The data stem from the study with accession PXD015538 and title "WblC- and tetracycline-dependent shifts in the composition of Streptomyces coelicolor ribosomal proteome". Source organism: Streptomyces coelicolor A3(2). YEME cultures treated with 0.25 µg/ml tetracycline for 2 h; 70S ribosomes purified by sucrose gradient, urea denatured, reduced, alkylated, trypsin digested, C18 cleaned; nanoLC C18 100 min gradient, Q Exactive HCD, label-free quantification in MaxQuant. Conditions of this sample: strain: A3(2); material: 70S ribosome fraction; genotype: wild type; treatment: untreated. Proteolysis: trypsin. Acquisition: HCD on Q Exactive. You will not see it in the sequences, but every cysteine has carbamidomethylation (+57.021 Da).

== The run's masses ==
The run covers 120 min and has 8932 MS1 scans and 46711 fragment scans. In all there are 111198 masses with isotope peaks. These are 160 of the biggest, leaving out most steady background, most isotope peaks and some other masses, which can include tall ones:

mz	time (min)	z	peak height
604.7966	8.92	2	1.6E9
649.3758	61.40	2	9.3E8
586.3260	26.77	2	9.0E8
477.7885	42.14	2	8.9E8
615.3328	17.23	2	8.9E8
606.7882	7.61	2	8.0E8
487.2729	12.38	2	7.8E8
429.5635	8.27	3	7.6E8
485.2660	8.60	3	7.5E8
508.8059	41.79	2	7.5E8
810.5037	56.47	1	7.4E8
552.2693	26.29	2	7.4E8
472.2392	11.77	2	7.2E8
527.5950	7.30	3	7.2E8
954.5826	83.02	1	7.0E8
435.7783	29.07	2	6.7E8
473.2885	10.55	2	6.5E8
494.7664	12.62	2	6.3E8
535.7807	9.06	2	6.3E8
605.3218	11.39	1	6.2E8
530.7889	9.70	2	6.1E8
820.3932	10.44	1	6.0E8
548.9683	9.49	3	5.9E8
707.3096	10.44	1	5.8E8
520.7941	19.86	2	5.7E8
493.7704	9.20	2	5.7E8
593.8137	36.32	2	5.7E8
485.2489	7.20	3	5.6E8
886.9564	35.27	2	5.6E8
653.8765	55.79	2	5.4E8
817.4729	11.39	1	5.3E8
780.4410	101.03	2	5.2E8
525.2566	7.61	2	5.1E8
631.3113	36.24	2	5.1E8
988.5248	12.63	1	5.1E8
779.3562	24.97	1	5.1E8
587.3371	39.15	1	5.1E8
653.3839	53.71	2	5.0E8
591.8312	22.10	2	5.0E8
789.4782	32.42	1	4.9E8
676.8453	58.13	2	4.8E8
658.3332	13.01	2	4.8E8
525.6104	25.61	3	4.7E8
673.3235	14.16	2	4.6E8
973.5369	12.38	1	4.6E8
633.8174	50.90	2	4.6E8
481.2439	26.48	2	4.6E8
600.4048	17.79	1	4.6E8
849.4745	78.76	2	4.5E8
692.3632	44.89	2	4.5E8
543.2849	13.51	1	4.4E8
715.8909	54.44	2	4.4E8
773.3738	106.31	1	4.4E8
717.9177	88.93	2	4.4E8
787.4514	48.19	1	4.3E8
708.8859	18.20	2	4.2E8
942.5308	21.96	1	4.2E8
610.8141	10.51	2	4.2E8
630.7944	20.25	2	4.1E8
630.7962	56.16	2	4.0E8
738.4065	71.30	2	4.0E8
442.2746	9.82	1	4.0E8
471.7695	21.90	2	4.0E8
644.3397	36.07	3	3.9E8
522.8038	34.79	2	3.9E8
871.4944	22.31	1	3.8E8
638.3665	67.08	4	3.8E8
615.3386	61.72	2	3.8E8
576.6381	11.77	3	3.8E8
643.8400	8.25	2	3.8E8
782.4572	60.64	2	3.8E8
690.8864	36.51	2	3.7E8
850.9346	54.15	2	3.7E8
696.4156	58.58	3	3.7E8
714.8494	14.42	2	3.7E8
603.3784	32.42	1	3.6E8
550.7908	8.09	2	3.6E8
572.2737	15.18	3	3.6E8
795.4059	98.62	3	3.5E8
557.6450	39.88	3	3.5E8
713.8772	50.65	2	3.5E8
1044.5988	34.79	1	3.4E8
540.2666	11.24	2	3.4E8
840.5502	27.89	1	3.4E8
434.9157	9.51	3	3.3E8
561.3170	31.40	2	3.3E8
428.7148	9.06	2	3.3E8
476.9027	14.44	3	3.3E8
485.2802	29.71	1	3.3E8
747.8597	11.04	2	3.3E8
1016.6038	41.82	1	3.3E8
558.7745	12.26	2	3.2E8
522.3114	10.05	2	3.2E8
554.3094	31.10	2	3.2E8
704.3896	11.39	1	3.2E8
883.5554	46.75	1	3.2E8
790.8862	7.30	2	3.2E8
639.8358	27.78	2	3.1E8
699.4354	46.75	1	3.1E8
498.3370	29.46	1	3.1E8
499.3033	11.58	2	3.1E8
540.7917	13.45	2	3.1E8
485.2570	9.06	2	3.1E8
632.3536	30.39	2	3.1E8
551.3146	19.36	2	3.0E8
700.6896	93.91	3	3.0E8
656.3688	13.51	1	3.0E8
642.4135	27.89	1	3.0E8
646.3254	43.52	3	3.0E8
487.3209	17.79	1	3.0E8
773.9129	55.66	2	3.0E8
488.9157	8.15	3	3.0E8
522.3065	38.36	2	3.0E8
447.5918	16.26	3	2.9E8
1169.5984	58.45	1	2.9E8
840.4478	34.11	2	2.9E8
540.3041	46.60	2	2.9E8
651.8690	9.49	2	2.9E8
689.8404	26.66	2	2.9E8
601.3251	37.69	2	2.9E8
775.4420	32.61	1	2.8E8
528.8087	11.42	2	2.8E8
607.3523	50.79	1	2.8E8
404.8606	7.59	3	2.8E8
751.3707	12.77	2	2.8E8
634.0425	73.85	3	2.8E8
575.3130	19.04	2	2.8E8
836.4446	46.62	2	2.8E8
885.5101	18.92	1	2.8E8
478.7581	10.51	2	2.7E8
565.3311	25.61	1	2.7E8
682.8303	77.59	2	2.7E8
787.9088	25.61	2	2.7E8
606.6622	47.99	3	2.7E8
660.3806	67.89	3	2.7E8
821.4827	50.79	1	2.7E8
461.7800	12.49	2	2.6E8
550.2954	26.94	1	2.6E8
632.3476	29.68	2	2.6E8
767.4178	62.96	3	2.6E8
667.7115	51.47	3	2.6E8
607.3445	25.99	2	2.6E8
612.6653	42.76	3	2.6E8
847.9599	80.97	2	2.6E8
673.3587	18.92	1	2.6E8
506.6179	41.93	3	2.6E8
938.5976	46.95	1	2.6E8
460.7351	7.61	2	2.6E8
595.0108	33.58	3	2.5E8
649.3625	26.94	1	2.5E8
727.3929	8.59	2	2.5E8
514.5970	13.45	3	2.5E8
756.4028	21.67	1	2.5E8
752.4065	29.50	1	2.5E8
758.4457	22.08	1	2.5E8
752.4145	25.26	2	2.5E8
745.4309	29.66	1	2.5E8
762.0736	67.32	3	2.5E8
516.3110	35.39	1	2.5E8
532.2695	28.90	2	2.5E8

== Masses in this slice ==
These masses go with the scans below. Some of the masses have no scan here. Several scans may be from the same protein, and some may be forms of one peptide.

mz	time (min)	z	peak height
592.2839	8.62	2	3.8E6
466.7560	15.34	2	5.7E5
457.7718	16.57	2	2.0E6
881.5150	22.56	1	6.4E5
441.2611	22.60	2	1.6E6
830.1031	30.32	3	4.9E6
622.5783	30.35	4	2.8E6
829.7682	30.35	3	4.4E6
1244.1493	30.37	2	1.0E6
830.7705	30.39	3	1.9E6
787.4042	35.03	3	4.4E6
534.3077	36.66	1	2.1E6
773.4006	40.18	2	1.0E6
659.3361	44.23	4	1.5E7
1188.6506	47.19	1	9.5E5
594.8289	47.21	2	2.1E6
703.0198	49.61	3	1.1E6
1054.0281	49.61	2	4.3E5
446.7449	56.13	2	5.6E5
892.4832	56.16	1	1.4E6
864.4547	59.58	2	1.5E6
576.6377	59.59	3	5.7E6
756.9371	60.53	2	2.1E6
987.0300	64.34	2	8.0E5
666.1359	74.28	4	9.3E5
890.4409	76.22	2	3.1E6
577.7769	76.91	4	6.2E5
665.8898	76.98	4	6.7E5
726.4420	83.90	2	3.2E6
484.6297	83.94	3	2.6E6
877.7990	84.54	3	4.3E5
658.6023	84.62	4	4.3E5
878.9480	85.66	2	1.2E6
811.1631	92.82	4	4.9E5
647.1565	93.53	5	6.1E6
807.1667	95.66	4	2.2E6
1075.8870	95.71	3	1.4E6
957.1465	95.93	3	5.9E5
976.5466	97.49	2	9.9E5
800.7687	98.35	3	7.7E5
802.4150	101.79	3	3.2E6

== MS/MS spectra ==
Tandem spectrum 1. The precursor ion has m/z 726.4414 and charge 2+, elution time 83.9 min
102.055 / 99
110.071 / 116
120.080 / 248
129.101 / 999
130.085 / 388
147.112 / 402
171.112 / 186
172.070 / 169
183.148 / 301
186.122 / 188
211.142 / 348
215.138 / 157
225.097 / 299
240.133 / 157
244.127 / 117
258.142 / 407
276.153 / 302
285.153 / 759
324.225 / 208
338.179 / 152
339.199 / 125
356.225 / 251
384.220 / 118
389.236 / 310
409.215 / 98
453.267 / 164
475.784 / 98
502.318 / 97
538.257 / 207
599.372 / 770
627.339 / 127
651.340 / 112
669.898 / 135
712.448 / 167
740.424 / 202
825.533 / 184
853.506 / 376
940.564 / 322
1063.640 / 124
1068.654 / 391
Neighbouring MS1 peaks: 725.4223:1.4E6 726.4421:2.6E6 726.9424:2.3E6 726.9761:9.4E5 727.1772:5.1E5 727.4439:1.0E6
Proposed peptides:
- IGNVKDLLPLLEK - almost certain
Protein: Chaperonin GroEL 2 (groEL2, Q9KXU5)
Assignments: y1 at 147.112, y2 at 276.153, y3 at 389.236, y4 at 502.318, y5 at 599.372, y6 at 712.448, y7 at 825.533, y8 at 940.564, y9 at 1068.654, y12^2 at 669.898, b2 at 171.112, b3 at 285.153, b4 at 384.220, b6 at 627.339, b7 at 740.424, b8 at 853.506, b9^2 at 475.784, b10 at 1063.640, y1-H2O at 129.101, y1-NH3 at 130.085, y2-H2O at 258.142, a4 at 356.225, internal-GN at 172.070, internal-LP-CO at 183.148, internal-LP at 211.142, internal-KD at 244.127, internal-LLP at 324.225, internal-PLLE at 453.267, imm E at 102.055

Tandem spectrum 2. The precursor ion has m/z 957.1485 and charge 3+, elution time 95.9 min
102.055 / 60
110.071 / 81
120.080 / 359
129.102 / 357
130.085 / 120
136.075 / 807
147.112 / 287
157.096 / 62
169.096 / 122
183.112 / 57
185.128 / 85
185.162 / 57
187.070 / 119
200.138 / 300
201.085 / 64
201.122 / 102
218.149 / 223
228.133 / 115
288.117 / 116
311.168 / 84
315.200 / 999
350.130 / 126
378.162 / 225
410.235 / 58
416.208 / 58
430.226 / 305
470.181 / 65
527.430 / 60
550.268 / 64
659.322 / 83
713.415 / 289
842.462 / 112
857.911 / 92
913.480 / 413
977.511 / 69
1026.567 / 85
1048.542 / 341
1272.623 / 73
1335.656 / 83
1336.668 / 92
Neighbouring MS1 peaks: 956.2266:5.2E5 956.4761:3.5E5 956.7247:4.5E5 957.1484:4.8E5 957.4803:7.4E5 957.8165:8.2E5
Proposed peptides:
- NLTVGHGLNAATGEYVDMIAEGIIDPAK - highly likely
Protein: Chaperonin GroEL 2 (groEL2, Q9KXU5)
Assignments: y1 at 147.112, y2 at 218.149, y3 at 315.200, y4 at 430.226, y7 at 713.415, y8 at 842.462, y10 at 1026.567, b2 at 228.133, b10 at 977.511, b11 at 1048.542, b14 at 1335.656, y1-H2O at 129.102, y1-NH3 at 130.085, y2-NH3 at 201.122, b3-H2O at 311.168, b4-H2O at 410.235, b14-H2O^2 at 659.322, a2 at 200.138, internal-VG at 157.096, internal-PA at 169.096, internal-IA at 185.128, internal-GE at 187.070, internal-AE at 201.085, internal-TGE at 288.117, internal-GEY at 350.130, internal-YVD at 378.162, imm E at 102.055, imm H at 110.071, imm Y at 136.075, b14 13C at 1336.668

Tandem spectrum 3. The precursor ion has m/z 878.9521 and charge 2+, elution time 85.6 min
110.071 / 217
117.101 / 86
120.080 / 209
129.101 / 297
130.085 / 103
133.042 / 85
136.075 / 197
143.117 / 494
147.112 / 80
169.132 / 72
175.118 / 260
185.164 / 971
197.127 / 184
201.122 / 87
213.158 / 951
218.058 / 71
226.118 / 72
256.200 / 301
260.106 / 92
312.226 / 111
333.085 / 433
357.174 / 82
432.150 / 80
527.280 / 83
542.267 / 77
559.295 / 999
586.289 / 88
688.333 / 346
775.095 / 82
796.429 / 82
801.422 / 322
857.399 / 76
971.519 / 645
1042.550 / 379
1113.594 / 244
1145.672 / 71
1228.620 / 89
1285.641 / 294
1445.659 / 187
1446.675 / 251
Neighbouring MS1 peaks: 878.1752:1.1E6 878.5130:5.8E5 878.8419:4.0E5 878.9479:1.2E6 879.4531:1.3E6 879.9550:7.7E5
Proposed peptides:
- VLVCGDAAGLLEPWTR - almost certain
Protein: Hydrogenase (SCO1073, Q9K426)
Assignments: y1 at 175.118, y4 at 559.295, y5 at 688.333, y6 at 801.422, y8 at 971.519, y9 at 1042.550, y10 at 1113.594, y11 at 1228.620, y12 at 1285.641, y13 at 1445.659, b2 at 213.158, b3 at 312.226, y4-NH3 at 542.267, a2 at 185.164, internal-CG at 218.058, internal-VC at 260.106, internal-CGD at 333.085, internal-VCGD at 432.150, imm C(cam) at 133.042

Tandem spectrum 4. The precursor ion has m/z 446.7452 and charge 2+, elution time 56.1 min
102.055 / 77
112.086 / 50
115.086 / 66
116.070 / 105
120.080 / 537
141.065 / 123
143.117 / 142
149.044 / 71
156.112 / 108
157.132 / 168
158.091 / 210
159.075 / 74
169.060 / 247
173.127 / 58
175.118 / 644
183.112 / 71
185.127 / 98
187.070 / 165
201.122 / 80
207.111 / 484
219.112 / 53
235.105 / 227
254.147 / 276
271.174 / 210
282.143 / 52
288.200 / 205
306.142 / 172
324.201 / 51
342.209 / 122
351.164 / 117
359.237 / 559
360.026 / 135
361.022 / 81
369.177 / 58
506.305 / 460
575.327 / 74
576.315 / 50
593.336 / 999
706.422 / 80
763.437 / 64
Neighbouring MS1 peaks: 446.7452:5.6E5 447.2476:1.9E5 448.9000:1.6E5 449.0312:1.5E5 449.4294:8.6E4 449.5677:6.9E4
Proposed peptides:
- EGISFALR - almost certain
Protein: Hydrogenase (SCO1073, Q9K426)
Assignments: y1 at 175.118, y2 at 288.200, y3 at 359.237, y4 at 506.305, y5 at 593.336, y6 at 706.422, y7 at 763.437, b2 at 187.070, y1-NH3 at 158.091, y2-NH3 at 271.174, y3-NH3 at 342.209, y5-H2O at 575.327, y5-NH3 at 576.315, b2-H2O at 169.060, b3-H2O at 282.143, b4-H2O at 369.177, a1 at 102.055, a2 at 159.075, internal-AL-CO at 157.132, internal-IS-CO at 173.127, internal-IS-H2O at 183.112, internal-AL at 185.127, internal-IS at 201.122, internal-SF-CO at 207.111, internal-FA at 219.112, internal-SF at 235.105, internal-SFA at 306.142, imm R-NH3 at 112.086, imm F at 120.080

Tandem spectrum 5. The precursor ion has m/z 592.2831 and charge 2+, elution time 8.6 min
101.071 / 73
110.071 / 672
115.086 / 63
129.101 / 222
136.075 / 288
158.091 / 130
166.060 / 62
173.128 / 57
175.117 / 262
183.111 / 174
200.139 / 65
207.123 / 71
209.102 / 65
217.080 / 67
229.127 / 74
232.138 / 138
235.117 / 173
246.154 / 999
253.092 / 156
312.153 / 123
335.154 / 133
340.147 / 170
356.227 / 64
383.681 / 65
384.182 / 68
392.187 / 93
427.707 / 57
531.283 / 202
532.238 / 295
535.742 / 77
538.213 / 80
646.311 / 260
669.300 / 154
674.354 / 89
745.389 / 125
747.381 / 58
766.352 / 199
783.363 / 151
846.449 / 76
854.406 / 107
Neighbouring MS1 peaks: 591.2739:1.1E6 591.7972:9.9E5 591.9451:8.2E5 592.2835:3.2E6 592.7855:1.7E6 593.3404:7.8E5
Proposed peptides:
- ISEAHDAVDAR - almost certain
Protein: Hydrogenase (SCO1073, Q9K426)
Assignments: y1 at 175.117, y2 at 246.154, y5 at 531.283, y6 at 646.311, y7 at 783.363, y7^2 at 392.187, y8 at 854.406, y8^2 at 427.707, y10^2 at 535.742, y1-NH3 at 158.091, y2-NH3 at 229.127, b2-H2O at 183.111, b3-H2O at 312.153, a2 at 173.128, internal-AH at 209.102, internal-SE at 217.080, internal-HD at 253.092, imm H at 110.071

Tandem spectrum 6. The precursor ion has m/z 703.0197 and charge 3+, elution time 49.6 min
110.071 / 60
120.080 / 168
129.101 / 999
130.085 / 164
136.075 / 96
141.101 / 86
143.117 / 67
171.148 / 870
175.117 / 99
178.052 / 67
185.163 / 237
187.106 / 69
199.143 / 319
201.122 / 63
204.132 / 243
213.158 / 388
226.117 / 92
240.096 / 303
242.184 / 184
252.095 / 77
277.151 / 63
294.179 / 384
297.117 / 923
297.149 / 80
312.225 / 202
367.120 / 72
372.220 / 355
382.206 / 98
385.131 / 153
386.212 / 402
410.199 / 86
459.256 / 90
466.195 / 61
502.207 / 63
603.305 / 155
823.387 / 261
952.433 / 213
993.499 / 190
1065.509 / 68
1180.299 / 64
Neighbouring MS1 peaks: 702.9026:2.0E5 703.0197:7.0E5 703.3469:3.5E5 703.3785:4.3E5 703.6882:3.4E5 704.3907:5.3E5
Proposed peptides:
- VVEGTDVVDKIEGYGSSPAGK - highly likely
Protein: Peptidyl-prolyl cis-trans isomerase (cypH, Q93J09)
Assignments: y2 at 204.132, y4 at 372.220, y5 at 459.256, y7 at 603.305, y9 at 823.387, y10 at 952.433, y11 at 1065.509, b2 at 199.143, y1-H2O at 129.101, y1-NH3 at 130.085, y2-NH3 at 187.106, a2 at 171.148, internal-PAG at 226.117, imm Y at 136.075

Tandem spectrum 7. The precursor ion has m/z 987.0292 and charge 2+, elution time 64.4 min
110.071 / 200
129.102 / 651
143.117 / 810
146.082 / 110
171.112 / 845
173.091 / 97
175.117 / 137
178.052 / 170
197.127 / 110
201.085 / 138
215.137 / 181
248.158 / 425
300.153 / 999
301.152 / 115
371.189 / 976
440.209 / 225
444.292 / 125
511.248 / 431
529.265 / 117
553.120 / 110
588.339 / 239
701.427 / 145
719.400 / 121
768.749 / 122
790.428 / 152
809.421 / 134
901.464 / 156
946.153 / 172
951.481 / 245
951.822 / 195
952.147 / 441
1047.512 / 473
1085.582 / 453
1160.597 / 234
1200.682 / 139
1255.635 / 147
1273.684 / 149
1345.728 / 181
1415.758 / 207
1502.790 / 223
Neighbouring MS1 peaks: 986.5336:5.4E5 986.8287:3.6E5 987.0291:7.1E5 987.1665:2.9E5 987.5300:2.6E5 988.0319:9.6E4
Proposed peptides:
- AVEAVSAALLEQAKDVETK as its M+1 isotope - almost certain
Protein: Chaperonin GroEL 2 (groEL2, Q9KXU5)
Assignments: y2 at 248.158, y6 at 719.400, y7 at 790.428, y9 at 1047.512, y10 at 1160.597, y11 at 1273.684, y13 at 1415.758, y14 at 1502.790, y17^2 at 901.464, b2 at 171.112, b3 at 300.153, b4 at 371.189, y1-H2O at 129.102, a2 at 143.117, internal-EA-CO at 173.091, internal-EA at 201.085

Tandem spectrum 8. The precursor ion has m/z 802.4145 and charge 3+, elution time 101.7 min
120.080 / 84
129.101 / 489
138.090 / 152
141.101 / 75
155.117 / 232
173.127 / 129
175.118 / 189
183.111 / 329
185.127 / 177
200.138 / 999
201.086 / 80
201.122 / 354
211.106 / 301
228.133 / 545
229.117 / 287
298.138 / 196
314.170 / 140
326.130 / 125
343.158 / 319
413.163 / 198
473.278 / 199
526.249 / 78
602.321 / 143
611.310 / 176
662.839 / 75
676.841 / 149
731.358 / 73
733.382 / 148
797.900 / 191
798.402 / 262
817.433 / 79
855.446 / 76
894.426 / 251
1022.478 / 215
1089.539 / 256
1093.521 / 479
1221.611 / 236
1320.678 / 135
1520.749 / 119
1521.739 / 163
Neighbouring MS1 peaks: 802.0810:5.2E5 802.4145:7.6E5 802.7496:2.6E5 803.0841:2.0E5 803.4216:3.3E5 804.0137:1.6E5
Proposed peptides:
- NLDLDSIIAEVKAQYEEIANR as its M+1 isotope - highly likely
Protein: Keratin, type II cytoskeletal 5 (KRT5, P13647, Homo sapiens) (or a close relative), a common contaminant
Assignments: y1 at 175.118, y4 at 473.278, y5 at 602.321, y6 at 731.358, y7 at 894.426, y8 at 1022.478, y9 at 1093.521, y10 at 1221.611, y10^2 at 611.310, y11 at 1320.678, y13 at 1520.749, y14^2 at 817.433, b2 at 228.133, b3 at 343.158, b2-NH3 at 211.106, b3-NH3 at 326.130, a2 at 200.138, internal-SI-CO at 173.127, internal-SI-H2O at 183.111, internal-IA at 185.127, internal-AE at 201.086, internal-SI at 201.122, internal-LD at 229.117, internal-IAE at 314.170

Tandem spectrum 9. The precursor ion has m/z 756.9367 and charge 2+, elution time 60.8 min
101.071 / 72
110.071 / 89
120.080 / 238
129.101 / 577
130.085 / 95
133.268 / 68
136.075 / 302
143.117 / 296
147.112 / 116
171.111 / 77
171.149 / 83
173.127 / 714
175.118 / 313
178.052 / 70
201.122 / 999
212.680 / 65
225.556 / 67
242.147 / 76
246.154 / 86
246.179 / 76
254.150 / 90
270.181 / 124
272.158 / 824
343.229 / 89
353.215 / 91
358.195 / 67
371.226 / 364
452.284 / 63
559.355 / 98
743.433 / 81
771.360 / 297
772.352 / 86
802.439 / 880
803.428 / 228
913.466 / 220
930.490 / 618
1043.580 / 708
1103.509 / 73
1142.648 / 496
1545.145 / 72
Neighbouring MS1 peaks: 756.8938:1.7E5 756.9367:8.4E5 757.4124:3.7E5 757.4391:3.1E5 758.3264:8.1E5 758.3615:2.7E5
Proposed peptides:
- TVAVVLQGGETVLAR - almost certain
Protein: Hydrogenase (SCO1073, Q9K426)
Assignments: y1 at 175.118, y2 at 246.154, y5 at 559.355, y8 at 802.439, y9 at 930.490, y10 at 1043.580, y11 at 1142.648, b2 at 201.122, b3 at 272.158, b4 at 371.226, y9-NH3 at 913.466, b3-H2O at 254.150, b4-H2O at 353.215, b5-H2O at 452.284, a2 at 173.127, a4 at 343.229, internal-VA-CO at 143.117, internal-VA at 171.111, internal-LQ at 242.147, internal-VAV at 270.181, imm Q at 101.071

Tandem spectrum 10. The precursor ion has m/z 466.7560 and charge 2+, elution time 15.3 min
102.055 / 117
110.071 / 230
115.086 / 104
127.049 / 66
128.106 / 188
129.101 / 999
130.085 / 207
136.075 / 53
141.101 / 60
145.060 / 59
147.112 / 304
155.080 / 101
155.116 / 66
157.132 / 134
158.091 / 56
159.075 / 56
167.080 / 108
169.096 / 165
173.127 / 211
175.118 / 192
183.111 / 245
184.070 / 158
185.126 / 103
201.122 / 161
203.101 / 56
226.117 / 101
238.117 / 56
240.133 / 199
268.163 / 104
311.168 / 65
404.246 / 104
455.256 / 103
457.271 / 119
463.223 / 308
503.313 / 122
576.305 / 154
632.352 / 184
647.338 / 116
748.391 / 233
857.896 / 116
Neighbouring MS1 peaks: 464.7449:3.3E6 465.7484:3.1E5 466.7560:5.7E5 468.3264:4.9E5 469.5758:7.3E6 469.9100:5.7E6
Proposed peptides:
- GSGVEVSAVK - highly likely
Assignments: y1 at 147.112, y4 at 404.246, y5 at 503.313, y6 at 632.352, b2 at 145.060, y1-H2O at 129.101, y1-NH3 at 130.085, b2-H2O at 127.049, b3-H2O at 184.070, imm E at 102.055

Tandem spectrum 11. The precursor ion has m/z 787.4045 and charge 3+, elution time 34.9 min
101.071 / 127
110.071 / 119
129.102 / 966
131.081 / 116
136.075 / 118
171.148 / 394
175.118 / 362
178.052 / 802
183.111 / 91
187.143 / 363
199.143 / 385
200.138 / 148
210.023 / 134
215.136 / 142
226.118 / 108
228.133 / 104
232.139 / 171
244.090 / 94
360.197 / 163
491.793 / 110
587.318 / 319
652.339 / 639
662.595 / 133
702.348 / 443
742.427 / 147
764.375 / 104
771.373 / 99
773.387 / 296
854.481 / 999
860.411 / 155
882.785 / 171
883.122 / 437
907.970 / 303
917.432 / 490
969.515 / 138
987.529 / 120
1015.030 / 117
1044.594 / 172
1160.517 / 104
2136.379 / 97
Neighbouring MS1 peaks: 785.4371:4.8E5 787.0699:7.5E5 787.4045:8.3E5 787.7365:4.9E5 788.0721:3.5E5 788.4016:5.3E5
Proposed peptides:
- VVITKDETTIVDGAGSADQVQGR as its M+1 isotope - almost certain
Protein: Chaperonin GroEL 2 (groEL2, Q9KXU5)
Assignments: y1 at 175.118, y2 at 232.139, y3 at 360.197, y5 at 587.318, y6 at 702.348, y7 at 773.387, y8 at 860.411, y9 at 917.432, y12 at 1160.517, b2 at 199.143, b9 at 987.529, b9-H2O at 969.515, a2 at 171.148, internal-DGA at 244.090, imm Q at 101.071

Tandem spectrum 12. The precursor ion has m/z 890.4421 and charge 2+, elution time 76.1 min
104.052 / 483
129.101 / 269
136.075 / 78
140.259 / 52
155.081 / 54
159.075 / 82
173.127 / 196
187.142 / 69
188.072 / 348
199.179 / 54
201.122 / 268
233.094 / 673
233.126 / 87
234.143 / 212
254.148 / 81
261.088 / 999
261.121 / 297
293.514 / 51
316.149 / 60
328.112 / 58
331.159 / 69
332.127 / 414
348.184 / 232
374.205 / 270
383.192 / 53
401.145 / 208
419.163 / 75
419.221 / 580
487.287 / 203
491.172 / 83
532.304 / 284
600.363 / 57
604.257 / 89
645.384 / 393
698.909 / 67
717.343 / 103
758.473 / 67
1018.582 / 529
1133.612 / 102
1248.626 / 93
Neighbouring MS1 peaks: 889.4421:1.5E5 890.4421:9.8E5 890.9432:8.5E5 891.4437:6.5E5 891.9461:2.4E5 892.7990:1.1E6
Proposed peptides:
- MEASLDDPYILIANSK - almost certain
Protein: Chaperonin GroEL 2 (groEL2, Q9KXU5)
Assignments: y2 at 234.143, y3 at 348.184, y4 at 419.221, y5 at 532.304, y6 at 645.384, y7 at 758.473, y9 at 1018.582, y10 at 1133.612, y11 at 1248.626, b2 at 261.088, b3 at 332.127, y1-H2O at 129.101, y3-NH3 at 331.159, b4-H2O at 401.145, a2 at 233.094, internal-AS at 159.075, internal-SL-CO at 173.127, internal-SL at 201.122, internal-PY-CO at 233.126, internal-PY at 261.121, internal-SLD at 316.149, internal-DDP at 328.112, internal-PYI at 374.205, internal-PYIL at 487.287, internal-DDPY at 491.172, imm M at 104.052, imm Y at 136.075

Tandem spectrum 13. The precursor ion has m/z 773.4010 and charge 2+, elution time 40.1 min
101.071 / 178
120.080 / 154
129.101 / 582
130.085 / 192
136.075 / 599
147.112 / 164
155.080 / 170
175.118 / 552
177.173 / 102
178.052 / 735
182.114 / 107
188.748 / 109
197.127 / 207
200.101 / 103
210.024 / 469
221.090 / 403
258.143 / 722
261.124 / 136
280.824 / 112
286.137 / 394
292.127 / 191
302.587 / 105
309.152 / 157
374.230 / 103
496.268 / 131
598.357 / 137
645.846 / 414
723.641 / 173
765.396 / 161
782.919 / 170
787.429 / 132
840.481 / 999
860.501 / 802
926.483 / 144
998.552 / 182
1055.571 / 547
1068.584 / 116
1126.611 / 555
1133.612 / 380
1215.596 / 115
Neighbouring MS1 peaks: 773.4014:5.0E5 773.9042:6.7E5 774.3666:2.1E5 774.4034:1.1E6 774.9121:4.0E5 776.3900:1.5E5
Proposed peptides:
- YGAQAGGTPGVELAVR - highly likely
Protein: Penicillin-binding protein (Putative secreted protein) (SCO3156, Q9RKD1)
Assignments: y1 at 175.118, y8 at 840.481, y10 at 998.552, y11 at 1055.571, y12 at 1126.611, b2 at 221.090, b3 at 292.127, internal-GVE at 286.137, internal-PGVEL at 496.268, imm Q at 101.071, imm Y at 136.075

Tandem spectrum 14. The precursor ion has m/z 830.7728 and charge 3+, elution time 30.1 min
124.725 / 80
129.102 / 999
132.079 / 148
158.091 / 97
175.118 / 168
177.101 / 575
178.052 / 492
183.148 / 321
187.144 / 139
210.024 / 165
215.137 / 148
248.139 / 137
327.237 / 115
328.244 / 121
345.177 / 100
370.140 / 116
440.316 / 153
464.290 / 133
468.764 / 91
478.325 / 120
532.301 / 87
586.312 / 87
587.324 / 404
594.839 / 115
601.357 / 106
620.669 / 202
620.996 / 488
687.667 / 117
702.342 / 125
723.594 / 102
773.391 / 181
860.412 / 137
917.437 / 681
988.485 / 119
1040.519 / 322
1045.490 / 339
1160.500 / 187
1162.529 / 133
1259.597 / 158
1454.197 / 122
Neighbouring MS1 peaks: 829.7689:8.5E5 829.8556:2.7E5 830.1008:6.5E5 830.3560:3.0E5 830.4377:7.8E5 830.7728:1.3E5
Proposed peptides:
- KVVITKDETTIVDGAGSADQVQGR as its M+3 isotope - highly likely
Protein: Chaperonin GroEL 2 (groEL2, Q9KXU5)
Assignments: y1 at 175.118, y5 at 587.324, y6 at 702.342, y7 at 773.391, y8 at 860.412, y9 at 917.437, y10 at 988.485, y11 at 1045.490, y12 at 1160.500, y13 at 1259.597, b3 at 327.237, b4 at 440.316, y1-NH3 at 158.091, internal-TKD at 345.177

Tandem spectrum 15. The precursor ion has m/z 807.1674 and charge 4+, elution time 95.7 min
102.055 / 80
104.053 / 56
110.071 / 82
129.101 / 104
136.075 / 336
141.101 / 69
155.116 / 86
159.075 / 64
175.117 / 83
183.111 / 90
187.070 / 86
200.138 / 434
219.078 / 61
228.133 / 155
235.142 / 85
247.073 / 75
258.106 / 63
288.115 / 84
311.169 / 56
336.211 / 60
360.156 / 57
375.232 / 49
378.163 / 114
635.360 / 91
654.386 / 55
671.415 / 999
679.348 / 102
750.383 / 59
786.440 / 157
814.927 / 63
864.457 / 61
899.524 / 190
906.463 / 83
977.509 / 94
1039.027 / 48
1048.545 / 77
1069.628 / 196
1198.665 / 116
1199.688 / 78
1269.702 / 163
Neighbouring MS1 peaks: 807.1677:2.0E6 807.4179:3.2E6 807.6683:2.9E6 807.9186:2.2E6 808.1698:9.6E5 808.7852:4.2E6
Relative to scan 2, this peptide measures about 356.22 Da heavier. Recurring here: that scan's b2, b10 and b11. Shifted by that mass: scan 2's y3 to 671.415 (y6 here), y4 to 786.440 (y7 here), y7 to 1069.628 (y10 here), y8 to 1198.665 (y11 here).
Proposed peptides:
- NLTVGHGLNAATGEYVDMIAEGIIDPAKVTR - almost certain
Protein: Chaperonin GroEL 2 (groEL2, Q9KXU5)
Assignments: y1 at 175.117, y3 at 375.232, y6 at 671.415, y6^2 at 336.211, y7 at 786.440, y8 at 899.524, y10 at 1069.628, y11 at 1198.665, y12 at 1269.702, y12^2 at 635.360, y15^2 at 814.927, y16^2 at 864.457, y19^2 at 1039.027, y21^3 at 750.383, b2 at 228.133, b7 at 679.348, b9 at 906.463, b10 at 977.509, b11 at 1048.545, y6-NH3 at 654.386, b3-H2O at 311.169, a2 at 200.138, internal-TG at 159.075, internal-GE at 187.070, internal-DM-CO at 219.078, internal-DM at 247.073, internal-AEG at 258.106, internal-TGE at 288.115, internal-DMI at 360.156, internal-YVD at 378.163, imm E at 102.055, imm M at 104.053, imm H at 110.071, imm Y at 136.075

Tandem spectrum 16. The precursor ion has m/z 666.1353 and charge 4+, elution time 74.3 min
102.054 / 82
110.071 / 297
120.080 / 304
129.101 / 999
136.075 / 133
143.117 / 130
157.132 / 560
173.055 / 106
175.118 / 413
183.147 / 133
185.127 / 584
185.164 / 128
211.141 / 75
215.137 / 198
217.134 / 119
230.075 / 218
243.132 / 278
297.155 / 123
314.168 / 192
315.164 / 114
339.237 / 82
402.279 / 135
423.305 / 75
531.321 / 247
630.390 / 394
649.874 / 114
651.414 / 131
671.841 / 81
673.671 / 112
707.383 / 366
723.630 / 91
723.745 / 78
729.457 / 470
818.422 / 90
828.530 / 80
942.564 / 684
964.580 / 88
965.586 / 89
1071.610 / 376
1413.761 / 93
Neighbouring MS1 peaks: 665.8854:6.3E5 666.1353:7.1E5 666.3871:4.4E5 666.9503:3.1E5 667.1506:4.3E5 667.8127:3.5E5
Proposed peptides:
- LALEAPLKQIAVN[+0.9840]GGLEGGVVVEKVR as its M+1 isotope - highly likely
Protein: Chaperonin GroEL 2 (groEL2, Q9KXU5)
Assignments: y1 at 175.118, y3 at 402.279, y4 at 531.321, y5 at 630.390, y6 at 729.457, y7 at 828.530, y9 at 942.564, y10 at 1071.610, y13^2 at 649.874, y14 at 1413.761, y14^2 at 707.383, b2 at 185.127, b9 at 964.580, a2 at 157.132, internal-N[+0.9840]G at 173.055, internal-PL-CO at 183.147, internal-PL at 211.141, internal-LE-CO at 215.137, internal-N[+0.9840]GG at 230.075, internal-LE at 243.132, internal-ALE at 314.168, internal-PLK at 339.237, internal-PLKQIA at 651.414, imm E at 102.054, b9 13C at 965.586

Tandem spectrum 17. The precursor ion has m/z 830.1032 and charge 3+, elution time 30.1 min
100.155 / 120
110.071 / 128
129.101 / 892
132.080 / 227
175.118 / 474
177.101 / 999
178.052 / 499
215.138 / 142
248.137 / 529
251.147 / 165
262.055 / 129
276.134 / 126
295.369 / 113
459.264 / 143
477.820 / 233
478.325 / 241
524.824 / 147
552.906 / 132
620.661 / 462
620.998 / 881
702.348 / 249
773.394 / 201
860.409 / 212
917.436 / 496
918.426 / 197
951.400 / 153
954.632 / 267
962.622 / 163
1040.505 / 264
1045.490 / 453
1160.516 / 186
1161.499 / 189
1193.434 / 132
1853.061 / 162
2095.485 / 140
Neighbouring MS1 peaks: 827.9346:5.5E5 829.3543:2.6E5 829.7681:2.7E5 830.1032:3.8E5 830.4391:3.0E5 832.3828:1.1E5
Proposed peptides:
- KVVITKDETTIVDGAGSADQVQGR as its M+1 isotope - highly likely
Protein: Chaperonin GroEL 2 (groEL2, Q9KXU5)
Assignments: y1 at 175.118, y4 at 459.264, y6 at 702.348, y7 at 773.394, y8 at 860.409, y9 at 917.436, y11 at 1045.490, y12 at 1160.516

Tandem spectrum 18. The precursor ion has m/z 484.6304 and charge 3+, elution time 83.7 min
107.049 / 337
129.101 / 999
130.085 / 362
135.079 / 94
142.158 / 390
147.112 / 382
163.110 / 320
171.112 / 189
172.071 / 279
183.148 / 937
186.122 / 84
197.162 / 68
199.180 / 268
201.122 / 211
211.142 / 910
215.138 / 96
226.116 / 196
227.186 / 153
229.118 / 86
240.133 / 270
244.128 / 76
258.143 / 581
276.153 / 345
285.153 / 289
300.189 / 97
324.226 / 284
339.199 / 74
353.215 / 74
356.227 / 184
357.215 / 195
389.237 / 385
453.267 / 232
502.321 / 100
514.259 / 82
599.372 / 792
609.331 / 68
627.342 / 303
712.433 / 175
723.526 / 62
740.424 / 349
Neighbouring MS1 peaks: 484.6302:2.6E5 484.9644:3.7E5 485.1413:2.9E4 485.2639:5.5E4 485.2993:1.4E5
Same neutral mass as scan 1, in a different charge state and at about the same time. Recurring here: that scan's b3, b6, b7, y1, y2, y3, y4 and y5.
Proposed peptides:
- IGNVKDLLPLLEK - almost certain
Protein: Chaperonin GroEL 2 (groEL2, Q9KXU5)
Assignments: y1 at 147.112, y2 at 276.153, y3 at 389.237, y4 at 502.321, y5 at 599.372, y5^2 at 300.189, b2 at 171.112, b3 at 285.153, b6 at 627.342, b7 at 740.424, y1-H2O at 129.101, y1-NH3 at 130.085, y2-H2O at 258.143, b6-H2O at 609.331, a7 at 712.433, internal-LLP at 324.226, internal-PLLE at 453.267

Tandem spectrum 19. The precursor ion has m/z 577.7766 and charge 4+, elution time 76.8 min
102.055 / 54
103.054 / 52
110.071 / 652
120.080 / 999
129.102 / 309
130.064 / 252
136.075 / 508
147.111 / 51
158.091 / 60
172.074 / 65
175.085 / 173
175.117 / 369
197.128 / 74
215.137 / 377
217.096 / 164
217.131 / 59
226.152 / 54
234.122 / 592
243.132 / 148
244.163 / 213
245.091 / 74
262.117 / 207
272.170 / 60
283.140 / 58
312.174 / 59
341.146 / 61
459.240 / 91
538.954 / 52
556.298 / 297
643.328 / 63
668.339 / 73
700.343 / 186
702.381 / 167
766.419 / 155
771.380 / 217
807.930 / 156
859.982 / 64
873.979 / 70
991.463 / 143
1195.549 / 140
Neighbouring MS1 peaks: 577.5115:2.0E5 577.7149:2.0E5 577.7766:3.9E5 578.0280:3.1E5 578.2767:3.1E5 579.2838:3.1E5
Proposed peptides:
- NFLELATGEHGFGYAGSPFHR as its M+1 isotope - almost certain
Protein: Peptidyl-prolyl cis-trans isomerase (cypH, Q93J09)
Assignments: y1 at 175.117, y2 at 312.174, y3 at 459.240, y4 at 556.298, y5 at 643.328, y6 at 700.343, y6^3 at 234.122, y7 at 771.380, y9 at 991.463, y11 at 1195.549, b2 at 262.117, y1-NH3 at 158.091, b2-NH3 at 245.091, internal-LE-CO at 215.137, internal-LE at 243.132, imm E at 102.055, imm H at 110.071, imm F at 120.080, imm Y at 136.075

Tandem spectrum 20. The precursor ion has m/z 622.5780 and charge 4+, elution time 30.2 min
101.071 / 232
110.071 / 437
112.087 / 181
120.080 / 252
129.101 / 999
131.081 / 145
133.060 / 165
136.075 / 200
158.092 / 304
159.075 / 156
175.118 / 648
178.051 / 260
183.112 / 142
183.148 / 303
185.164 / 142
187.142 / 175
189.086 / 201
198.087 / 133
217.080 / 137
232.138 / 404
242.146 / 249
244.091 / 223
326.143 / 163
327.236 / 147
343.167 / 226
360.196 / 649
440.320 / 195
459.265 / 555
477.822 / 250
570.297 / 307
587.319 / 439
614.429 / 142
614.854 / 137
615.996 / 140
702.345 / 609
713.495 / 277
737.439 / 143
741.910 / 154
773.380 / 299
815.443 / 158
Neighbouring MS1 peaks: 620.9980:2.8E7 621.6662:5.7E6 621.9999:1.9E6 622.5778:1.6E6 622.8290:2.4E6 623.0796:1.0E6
Proposed peptides:
- KVVITKDETTIVDGAGSADQVQGR - highly likely
Protein: Chaperonin GroEL 2 (groEL2, Q9KXU5)
Assignments: y1 at 175.118, y2 at 232.138, y3 at 360.196, y4 at 459.265, y5 at 587.319, y6 at 702.345, y7 at 773.380, b3 at 327.236, b4 at 440.320, b11^2 at 614.854, y1-NH3 at 158.092, y3-NH3 at 343.167, y5-NH3 at 570.297, b14-NH3^2 at 741.910, internal-SA-CO at 131.081, internal-SA at 159.075, internal-DQ at 244.091, imm Q at 101.071, imm R-NH3 at 112.087

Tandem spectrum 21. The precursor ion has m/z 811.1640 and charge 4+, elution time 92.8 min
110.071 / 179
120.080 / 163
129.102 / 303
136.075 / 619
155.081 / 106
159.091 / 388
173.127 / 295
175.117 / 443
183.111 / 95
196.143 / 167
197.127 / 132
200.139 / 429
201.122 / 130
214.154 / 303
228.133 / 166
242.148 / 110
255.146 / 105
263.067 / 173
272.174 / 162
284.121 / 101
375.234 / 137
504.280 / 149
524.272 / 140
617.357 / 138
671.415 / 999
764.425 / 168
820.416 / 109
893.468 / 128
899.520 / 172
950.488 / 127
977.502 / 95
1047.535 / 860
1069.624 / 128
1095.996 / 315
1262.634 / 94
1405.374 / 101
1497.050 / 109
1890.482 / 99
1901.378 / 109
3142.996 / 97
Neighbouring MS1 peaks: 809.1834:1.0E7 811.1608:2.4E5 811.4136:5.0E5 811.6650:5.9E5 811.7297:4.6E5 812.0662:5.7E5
Compared with scan 15, the neutral mass is about 15.99 Da heavier. The peaks in common include scan 15's b2, b10, y1, y3, y6, y8 and y10.
Proposed peptides:
- NLTVGHGLNAATGEYVDM[+15.9949]IAEGIIDPAKVTR - about even
Protein: Chaperonin GroEL 2 (groEL2, Q9KXU5), if the peptide is right
Assignments: y1 at 175.117, y3 at 375.234, y6 at 671.415, y8 at 899.520, y10 at 1069.624, b2 at 228.133, b10 at 977.502, a2 at 200.139, internal-DPA at 284.121, imm H at 110.071, imm Y at 136.075

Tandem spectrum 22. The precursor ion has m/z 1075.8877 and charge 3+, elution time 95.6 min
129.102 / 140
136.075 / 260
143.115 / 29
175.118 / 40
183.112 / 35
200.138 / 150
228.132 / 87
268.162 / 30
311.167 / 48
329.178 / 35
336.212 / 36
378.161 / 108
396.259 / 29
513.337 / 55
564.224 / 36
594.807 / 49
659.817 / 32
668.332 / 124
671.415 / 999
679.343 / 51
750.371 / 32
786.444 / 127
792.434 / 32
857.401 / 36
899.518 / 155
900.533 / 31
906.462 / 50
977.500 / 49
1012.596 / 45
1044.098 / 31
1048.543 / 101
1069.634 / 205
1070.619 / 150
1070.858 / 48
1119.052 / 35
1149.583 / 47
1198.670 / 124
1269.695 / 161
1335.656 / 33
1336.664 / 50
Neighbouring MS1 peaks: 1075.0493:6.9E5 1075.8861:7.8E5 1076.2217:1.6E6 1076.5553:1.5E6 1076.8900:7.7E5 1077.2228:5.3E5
Same neutral mass as scan 15, in a different charge state and at about the same time. Shared peaks include that scan's y1, y6, y6^2, y7, y8, y10, y11 and y12.
Proposed peptides:
- NLTVGHGLNAATGEYVDMIAEGIIDPAKVTR - almost certain
Protein: Chaperonin GroEL 2 (groEL2, Q9KXU5)
Assignments: y1 at 175.118, y6 at 671.415, y6^2 at 336.212, y7 at 786.444, y8 at 899.518, y9 at 1012.596, y10 at 1069.634, y11 at 1198.670, y12 at 1269.695, b2 at 228.132, b3 at 329.178, b7 at 679.343, b8 at 792.434, b9 at 906.462, b10 at 977.500, b11 at 1048.543, b12 at 1149.583, b14 at 1335.656, b14^2 at 668.332, b3-H2O at 311.167, b13-H2O^2 at 594.807, b14-NH3^2 at 659.817, a2 at 200.138, internal-YVD at 378.161, internal-PAKV at 396.259, imm Y at 136.075, b14 13C at 1336.664

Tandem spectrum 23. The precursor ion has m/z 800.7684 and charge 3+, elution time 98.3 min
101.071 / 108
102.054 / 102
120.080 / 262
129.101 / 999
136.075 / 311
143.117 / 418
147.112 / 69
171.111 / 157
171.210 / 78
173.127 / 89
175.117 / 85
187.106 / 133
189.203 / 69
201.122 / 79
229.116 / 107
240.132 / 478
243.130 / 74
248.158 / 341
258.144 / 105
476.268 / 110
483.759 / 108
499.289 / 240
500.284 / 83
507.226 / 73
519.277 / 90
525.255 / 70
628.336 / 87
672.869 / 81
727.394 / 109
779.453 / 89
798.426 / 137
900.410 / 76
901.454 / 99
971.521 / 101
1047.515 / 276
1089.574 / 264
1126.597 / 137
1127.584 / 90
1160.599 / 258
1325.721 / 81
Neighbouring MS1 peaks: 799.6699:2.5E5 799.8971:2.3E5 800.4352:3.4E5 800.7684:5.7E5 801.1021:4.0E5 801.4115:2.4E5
Proposed peptides:
- GIEKAVEAVSAALLEQAKDVETK as its M+1 isotope - almost certain
Protein: Chaperonin GroEL 2 (groEL2, Q9KXU5)
Assignments: y1 at 147.112, y2 at 248.158, y4 at 476.268, y9 at 1047.515, y10 at 1160.599, y12^2 at 672.869, b2 at 171.111, b5 at 499.289, b7 at 727.394, b8 at 798.426, b12 at 1126.597, y1-H2O at 129.101, y8-NH3 at 901.454, y11-H2O^2 at 628.336, b10-H2O^2 at 483.759, b11-H2O^2 at 519.277, a2 at 143.117, internal-AVS-H2O at 240.132, internal-AVS at 258.144, imm Q at 101.071, imm E at 102.054

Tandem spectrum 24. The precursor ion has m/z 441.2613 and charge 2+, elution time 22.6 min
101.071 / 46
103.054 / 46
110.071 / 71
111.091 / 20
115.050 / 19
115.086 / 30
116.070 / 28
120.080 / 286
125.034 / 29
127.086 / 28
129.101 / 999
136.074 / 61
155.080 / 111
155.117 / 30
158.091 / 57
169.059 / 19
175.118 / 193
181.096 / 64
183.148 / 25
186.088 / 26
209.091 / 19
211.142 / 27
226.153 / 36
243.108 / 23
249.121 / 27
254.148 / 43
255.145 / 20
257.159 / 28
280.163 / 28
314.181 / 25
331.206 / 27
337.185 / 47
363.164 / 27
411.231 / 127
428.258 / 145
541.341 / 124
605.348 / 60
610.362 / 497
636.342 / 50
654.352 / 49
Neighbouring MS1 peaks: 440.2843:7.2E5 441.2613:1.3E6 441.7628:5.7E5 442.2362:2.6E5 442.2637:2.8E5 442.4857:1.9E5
Proposed peptides:
- GPVSLPVGR - highly likely
Protein: Secreted protein (SCO0335, Q9RK44)
Assignments: y1 at 175.118, y3 at 331.206, y4 at 428.258, y5 at 541.341, b2 at 155.080, b3 at 254.148, y1-NH3 at 158.091, y3-NH3 at 314.181, y4-NH3 at 411.231, y6-H2O at 610.362, a2 at 127.086, a3 at 226.153

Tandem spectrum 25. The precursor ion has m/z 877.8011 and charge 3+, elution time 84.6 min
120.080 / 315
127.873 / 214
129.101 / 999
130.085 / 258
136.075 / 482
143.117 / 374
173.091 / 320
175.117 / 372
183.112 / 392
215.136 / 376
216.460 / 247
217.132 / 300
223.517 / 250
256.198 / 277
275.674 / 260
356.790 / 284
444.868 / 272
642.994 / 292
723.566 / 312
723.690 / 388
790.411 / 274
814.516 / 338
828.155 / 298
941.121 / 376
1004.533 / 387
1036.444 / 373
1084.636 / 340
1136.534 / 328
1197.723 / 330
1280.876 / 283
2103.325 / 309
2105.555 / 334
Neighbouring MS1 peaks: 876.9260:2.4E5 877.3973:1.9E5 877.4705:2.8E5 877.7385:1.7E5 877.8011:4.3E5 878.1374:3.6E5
Proposed peptides:
- KTDDVAGDGTTTATVLAQALVKEGLR as its M+1 isotope - about even
Protein: Chaperonin GroEL 2 (groEL2, Q9KXU5), if the peptide is right
Assignments: y1 at 175.117, y7 at 814.516, y10 at 1084.636, y11 at 1197.723, b3^2 at 173.091

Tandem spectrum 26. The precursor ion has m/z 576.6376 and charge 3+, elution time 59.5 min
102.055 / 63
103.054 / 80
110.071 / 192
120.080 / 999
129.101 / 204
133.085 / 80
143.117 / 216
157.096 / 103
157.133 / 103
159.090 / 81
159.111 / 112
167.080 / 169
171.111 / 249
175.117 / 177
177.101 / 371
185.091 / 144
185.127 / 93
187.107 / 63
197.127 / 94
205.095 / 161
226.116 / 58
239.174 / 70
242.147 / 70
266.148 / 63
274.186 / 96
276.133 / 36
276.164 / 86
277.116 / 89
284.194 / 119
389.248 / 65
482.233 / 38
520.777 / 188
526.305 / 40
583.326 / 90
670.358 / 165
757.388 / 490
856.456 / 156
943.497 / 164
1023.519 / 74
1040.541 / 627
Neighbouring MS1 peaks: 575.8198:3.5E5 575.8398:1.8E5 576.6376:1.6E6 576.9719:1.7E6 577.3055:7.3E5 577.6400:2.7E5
Proposed peptides:
- LGLAGFEPSVSSGHLTR - almost certain
Protein: Hydrogenase (SCO1073, Q9K426)
Assignments: y1 at 175.117, y2 at 276.164, y3 at 389.248, y4 at 526.305, y5 at 583.326, y6 at 670.358, y7 at 757.388, y8 at 856.456, y10 at 1040.541, y10^2 at 520.777, b2 at 171.111, b3 at 284.194, y10-NH3 at 1023.519, a2 at 143.117, internal-PS-CO at 157.096, internal-LA-CO at 157.133, internal-SV-CO at 159.111, internal-PS-H2O at 167.080, internal-GF-CO at 177.101, internal-PS at 185.091, internal-LA at 185.127, internal-SV at 187.107, internal-GF at 205.095, internal-GLA at 242.147, internal-AGF at 276.133, internal-FE at 277.116, imm E at 102.055, imm H at 110.071, imm F at 120.080

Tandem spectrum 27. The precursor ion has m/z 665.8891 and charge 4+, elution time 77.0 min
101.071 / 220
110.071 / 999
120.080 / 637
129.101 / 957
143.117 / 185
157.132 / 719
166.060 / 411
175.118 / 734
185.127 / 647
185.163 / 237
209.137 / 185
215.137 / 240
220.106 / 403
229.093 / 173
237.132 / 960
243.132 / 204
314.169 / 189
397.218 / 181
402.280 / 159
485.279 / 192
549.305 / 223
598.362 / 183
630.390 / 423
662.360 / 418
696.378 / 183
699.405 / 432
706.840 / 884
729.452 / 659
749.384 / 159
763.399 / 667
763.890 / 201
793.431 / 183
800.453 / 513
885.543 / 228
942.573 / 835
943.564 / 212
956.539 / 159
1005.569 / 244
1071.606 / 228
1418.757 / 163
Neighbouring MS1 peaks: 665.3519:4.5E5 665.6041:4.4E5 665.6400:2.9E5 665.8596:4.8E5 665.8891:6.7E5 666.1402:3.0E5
Proposed peptides:
- LALEAPLKQIAVNGGLEGGVVVEKVR as its M+1 isotope - more likely than not
- LALEAPLKQIAVN[+0.9840]GGLEGGVVVEKVR - less likely
The extra dalton could be deamidation or an isotope peak.
Protein: Chaperonin GroEL 2 (groEL2, Q9KXU5)
Assignments under the best match: y1 at 175.118, y3 at 402.280, y5 at 630.390, y6 at 729.452, y8 at 885.543, y9 at 942.573, y10 at 1071.606, b2 at 185.127, a2 at 157.132, internal-NGG at 229.093, internal-ALE at 314.169, imm Q at 101.071

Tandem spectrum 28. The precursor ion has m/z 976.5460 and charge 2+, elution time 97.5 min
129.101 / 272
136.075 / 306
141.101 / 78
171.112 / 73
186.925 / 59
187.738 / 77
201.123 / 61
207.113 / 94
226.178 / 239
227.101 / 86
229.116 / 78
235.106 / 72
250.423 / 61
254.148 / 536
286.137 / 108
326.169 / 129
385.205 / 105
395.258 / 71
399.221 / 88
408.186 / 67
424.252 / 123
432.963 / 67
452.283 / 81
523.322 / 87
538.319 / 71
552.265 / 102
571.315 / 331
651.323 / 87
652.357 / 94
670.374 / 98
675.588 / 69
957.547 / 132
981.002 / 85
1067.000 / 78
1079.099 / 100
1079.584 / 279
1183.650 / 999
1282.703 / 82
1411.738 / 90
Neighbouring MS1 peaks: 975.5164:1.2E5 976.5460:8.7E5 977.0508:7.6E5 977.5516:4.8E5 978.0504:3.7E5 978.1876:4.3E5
Proposed peptides:
- ATVLGVEVPEPVEVLSSVK - about even
Protein: Secreted protein (SCO4163, Q9KZT9), if the peptide is right
Assignments: y9 at 957.547, y11 at 1183.650, y12 at 1282.703, b7 at 670.374, y1-H2O at 129.101, b3-H2O at 254.148, b5-H2O at 424.252, b6-H2O at 523.322, b7-H2O at 652.357, internal-GVE at 286.137, internal-EVP at 326.169, internal-LGVE at 399.221, internal-PEPVE at 552.265

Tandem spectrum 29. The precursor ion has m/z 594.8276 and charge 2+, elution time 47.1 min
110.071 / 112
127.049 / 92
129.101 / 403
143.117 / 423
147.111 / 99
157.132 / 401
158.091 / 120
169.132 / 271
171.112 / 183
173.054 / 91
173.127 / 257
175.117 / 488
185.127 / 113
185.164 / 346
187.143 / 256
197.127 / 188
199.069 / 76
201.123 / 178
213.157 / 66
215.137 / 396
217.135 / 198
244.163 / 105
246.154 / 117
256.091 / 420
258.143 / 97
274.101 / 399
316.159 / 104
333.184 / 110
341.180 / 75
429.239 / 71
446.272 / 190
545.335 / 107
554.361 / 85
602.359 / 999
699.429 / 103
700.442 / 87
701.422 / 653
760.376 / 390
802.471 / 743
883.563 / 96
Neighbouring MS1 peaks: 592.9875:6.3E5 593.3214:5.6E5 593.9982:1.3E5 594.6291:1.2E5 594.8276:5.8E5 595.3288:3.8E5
Proposed peptides:
- GDTLTVGVISAR - almost certain
Protein: Hydrogenase (SCO1073, Q9K426)
Assignments: y1 at 175.117, y2 at 246.154, y3 at 333.184, y4 at 446.272, y5 at 545.335, y6 at 602.359, y7 at 701.422, y8 at 802.471, b2 at 173.054, b3 at 274.101, y1-NH3 at 158.091, y3-NH3 at 316.159, y4-NH3 at 429.239, b3-H2O at 256.091, internal-TV-CO at 173.127, internal-VI-CO at 185.164, internal-TL-CO at 187.143, internal-TL-H2O at 197.127, internal-TV at 201.123, internal-VI at 213.157, internal-TL at 215.137, internal-TVG at 258.143

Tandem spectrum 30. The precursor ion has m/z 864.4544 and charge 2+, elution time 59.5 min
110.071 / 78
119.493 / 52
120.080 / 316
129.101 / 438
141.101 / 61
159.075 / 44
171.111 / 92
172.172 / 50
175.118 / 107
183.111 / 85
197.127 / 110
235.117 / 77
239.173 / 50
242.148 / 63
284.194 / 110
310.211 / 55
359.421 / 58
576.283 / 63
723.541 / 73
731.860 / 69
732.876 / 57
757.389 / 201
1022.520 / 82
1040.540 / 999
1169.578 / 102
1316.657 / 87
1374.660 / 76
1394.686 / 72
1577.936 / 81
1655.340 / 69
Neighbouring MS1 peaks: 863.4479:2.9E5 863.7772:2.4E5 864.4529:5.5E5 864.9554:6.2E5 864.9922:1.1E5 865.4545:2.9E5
Same neutral mass as scan 26, at another charge and at about the same time. Shared peaks include scan 26's b2, b3, y1, y7 and y10.
Proposed peptides:
- LGLAGFEPSVSSGHLTR - highly likely
Protein: Hydrogenase (SCO1073, Q9K426)
Assignments: y1 at 175.118, y7 at 757.389, y10 at 1040.540, y11 at 1169.578, y12 at 1316.657, b2 at 171.111, b3 at 284.194, y10-H2O at 1022.520, y11-H2O^2 at 576.283, internal-GLA at 242.148, imm H at 110.071, imm F at 120.080

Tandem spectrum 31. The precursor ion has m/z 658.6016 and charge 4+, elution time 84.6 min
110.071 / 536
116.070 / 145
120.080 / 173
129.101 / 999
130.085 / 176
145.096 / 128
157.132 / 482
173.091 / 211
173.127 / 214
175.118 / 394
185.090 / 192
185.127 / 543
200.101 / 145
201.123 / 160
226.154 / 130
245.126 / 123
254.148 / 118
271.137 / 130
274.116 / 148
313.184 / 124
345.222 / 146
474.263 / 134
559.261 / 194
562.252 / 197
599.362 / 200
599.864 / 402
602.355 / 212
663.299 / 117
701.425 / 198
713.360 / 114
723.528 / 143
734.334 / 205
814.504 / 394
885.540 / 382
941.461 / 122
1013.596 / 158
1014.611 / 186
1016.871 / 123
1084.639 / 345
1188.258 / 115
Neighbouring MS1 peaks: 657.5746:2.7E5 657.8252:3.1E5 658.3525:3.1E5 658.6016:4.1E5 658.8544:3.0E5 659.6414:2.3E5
Proposed peptides:
- KTDDVAGDGTTTATVLAQALVKEGLR as its M+1 isotope - highly likely
Protein: Chaperonin GroEL 2 (groEL2, Q9KXU5)
Assignments: y1 at 175.118, y3 at 345.222, y4 at 474.263, y5 at 602.355, y6 at 701.425, y7 at 814.504, y8 at 885.540, y9 at 1013.596, y10 at 1084.639, y11^2 at 599.362, b3^2 at 173.091, b5 at 559.261, b5-H2O^2 at 271.137, internal-LAQ at 313.184, y11^2 13C at 599.864

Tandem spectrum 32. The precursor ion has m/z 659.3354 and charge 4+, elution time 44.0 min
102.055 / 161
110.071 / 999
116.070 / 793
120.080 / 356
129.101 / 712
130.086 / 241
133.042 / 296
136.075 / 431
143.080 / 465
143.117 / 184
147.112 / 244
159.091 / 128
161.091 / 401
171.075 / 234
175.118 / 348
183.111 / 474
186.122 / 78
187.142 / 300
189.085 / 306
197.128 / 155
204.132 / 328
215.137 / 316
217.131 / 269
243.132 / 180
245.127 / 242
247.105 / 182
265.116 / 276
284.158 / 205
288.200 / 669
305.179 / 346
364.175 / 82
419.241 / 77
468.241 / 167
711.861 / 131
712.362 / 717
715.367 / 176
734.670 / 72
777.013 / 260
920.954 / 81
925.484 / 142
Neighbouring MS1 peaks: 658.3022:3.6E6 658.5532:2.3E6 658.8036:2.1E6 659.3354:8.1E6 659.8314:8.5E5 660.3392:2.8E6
Proposed peptides: unidentified

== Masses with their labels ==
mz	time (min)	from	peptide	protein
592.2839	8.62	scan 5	ISEAHDAVDAR	Hydrogenase (Q9K426)
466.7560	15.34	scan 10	GSGVEVSAVK	-
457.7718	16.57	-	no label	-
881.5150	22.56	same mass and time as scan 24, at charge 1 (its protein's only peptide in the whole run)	GPVSLPVGR	Secreted protein (Q9RK44) (rests on one peptide)
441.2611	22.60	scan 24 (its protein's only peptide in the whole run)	GPVSLPVGR	Secreted protein (Q9RK44) (rests on one peptide)
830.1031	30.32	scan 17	KVVITKDETTIVDGAGSADQVQGR as its M+1 isotope	groEL2
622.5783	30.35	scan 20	KVVITKDETTIVDGAGSADQVQGR	groEL2
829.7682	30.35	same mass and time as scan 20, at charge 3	KVVITKDETTIVDGAGSADQVQGR	groEL2
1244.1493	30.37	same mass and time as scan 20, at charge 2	KVVITKDETTIVDGAGSADQVQGR	groEL2
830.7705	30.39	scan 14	KVVITKDETTIVDGAGSADQVQGR as its M+3 isotope	groEL2
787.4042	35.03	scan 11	VVITKDETTIVDGAGSADQVQGR as its M+1 isotope	groEL2
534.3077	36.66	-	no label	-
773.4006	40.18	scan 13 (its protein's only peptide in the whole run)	YGAQAGGTPGVELAVR	Penicillin-binding protein (Putative secreted protein) (Q9RKD1) (rests on one peptide)
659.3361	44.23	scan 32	no label	-
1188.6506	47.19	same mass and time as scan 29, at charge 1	GDTLTVGVISAR	Hydrogenase (Q9K426)
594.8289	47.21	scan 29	GDTLTVGVISAR	Hydrogenase (Q9K426)
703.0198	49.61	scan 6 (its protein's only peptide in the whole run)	VVEGTDVVDKIEGYGSSPAGK	cypH (rests on one peptide)
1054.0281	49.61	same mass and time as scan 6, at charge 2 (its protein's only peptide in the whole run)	VVEGTDVVDKIEGYGSSPAGK	cypH (rests on one peptide)
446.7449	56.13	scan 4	EGISFALR	Hydrogenase (Q9K426)
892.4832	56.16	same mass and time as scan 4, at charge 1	EGISFALR	Hydrogenase (Q9K426)
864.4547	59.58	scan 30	LGLAGFEPSVSSGHLTR	Hydrogenase (Q9K426)
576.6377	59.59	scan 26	LGLAGFEPSVSSGHLTR	Hydrogenase (Q9K426)
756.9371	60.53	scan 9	TVAVVLQGGETVLAR	Hydrogenase (Q9K426)
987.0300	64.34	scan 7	AVEAVSAALLEQAKDVETK as its M+1 isotope	groEL2
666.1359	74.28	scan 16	LALEAPLKQIAVN[+0.9840]GGLEGGVVVEKVR as its M+1 isotope	groEL2
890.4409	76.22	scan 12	MEASLDDPYILIANSK	groEL2
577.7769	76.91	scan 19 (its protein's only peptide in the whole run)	NFLELATGEHGFGYAGSPFHR as its M+1 isotope	cypH (rests on one peptide)
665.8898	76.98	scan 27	LALEAPLKQIAVNGGLEGGVVVEKVR as its M+1 isotope (uncertain)	groEL2
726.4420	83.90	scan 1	IGNVKDLLPLLEK	groEL2
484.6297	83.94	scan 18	IGNVKDLLPLLEK	groEL2
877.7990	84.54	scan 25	KTDDVAGDGTTTATVLAQALVKEGLR as its M+1 isotope (uncertain)	groEL2, if the peptide is right
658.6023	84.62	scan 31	KTDDVAGDGTTTATVLAQALVKEGLR as its M+1 isotope	groEL2
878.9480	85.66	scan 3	VLVCGDAAGLLEPWTR	Hydrogenase (Q9K426)
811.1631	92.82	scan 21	NLTVGHGLNAATGEYVDM[+15.9949]IAEGIIDPAKVTR (uncertain)	groEL2, if the peptide is right
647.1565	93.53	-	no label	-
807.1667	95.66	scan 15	NLTVGHGLNAATGEYVDMIAEGIIDPAKVTR	groEL2
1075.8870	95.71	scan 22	NLTVGHGLNAATGEYVDMIAEGIIDPAKVTR	groEL2
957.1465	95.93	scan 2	NLTVGHGLNAATGEYVDMIAEGIIDPAK	groEL2
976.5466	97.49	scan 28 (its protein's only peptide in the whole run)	ATVLGVEVPEPVEVLSSVK (uncertain)	Secreted protein (Q9KZT9), if the peptide is right (rests on one peptide)
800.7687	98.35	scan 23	GIEKAVEAVSAALLEQAKDVETK as its M+1 isotope	groEL2
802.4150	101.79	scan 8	NLDLDSIIAEVKAQYEEIANR as its M+1 isotope	KRT5 of Homo sapiens (or a close relative), a contaminant

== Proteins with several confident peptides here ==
- Scans 1, 2, 7, 11, 12, 14, 15, 16, 17, 18, 20, 22, 23, 27 and 31: 10 peptides of Chaperonin GroEL 2 (groEL2, Q9KXU5). These scans cover residues 79-104, 118-140, 209-237, 320-343 and 442-498 of its 541 residues. Scans 21 and 25 may belong here too.
- Scans 3, 4, 5, 9, 26, 29 and 30: 6 peptides of Hydrogenase (SCO1073, Q9K426). These scans cover residues 144-158, 221-232, 249-265, 278-301 and 313-323 of its 422 residues.
- Scans 6 and 19: 2 peptides of Peptidyl-prolyl cis-trans isomerase (cypH, Q93J09). These scans cover residues 35-55 and 132-152 of its 165 residues.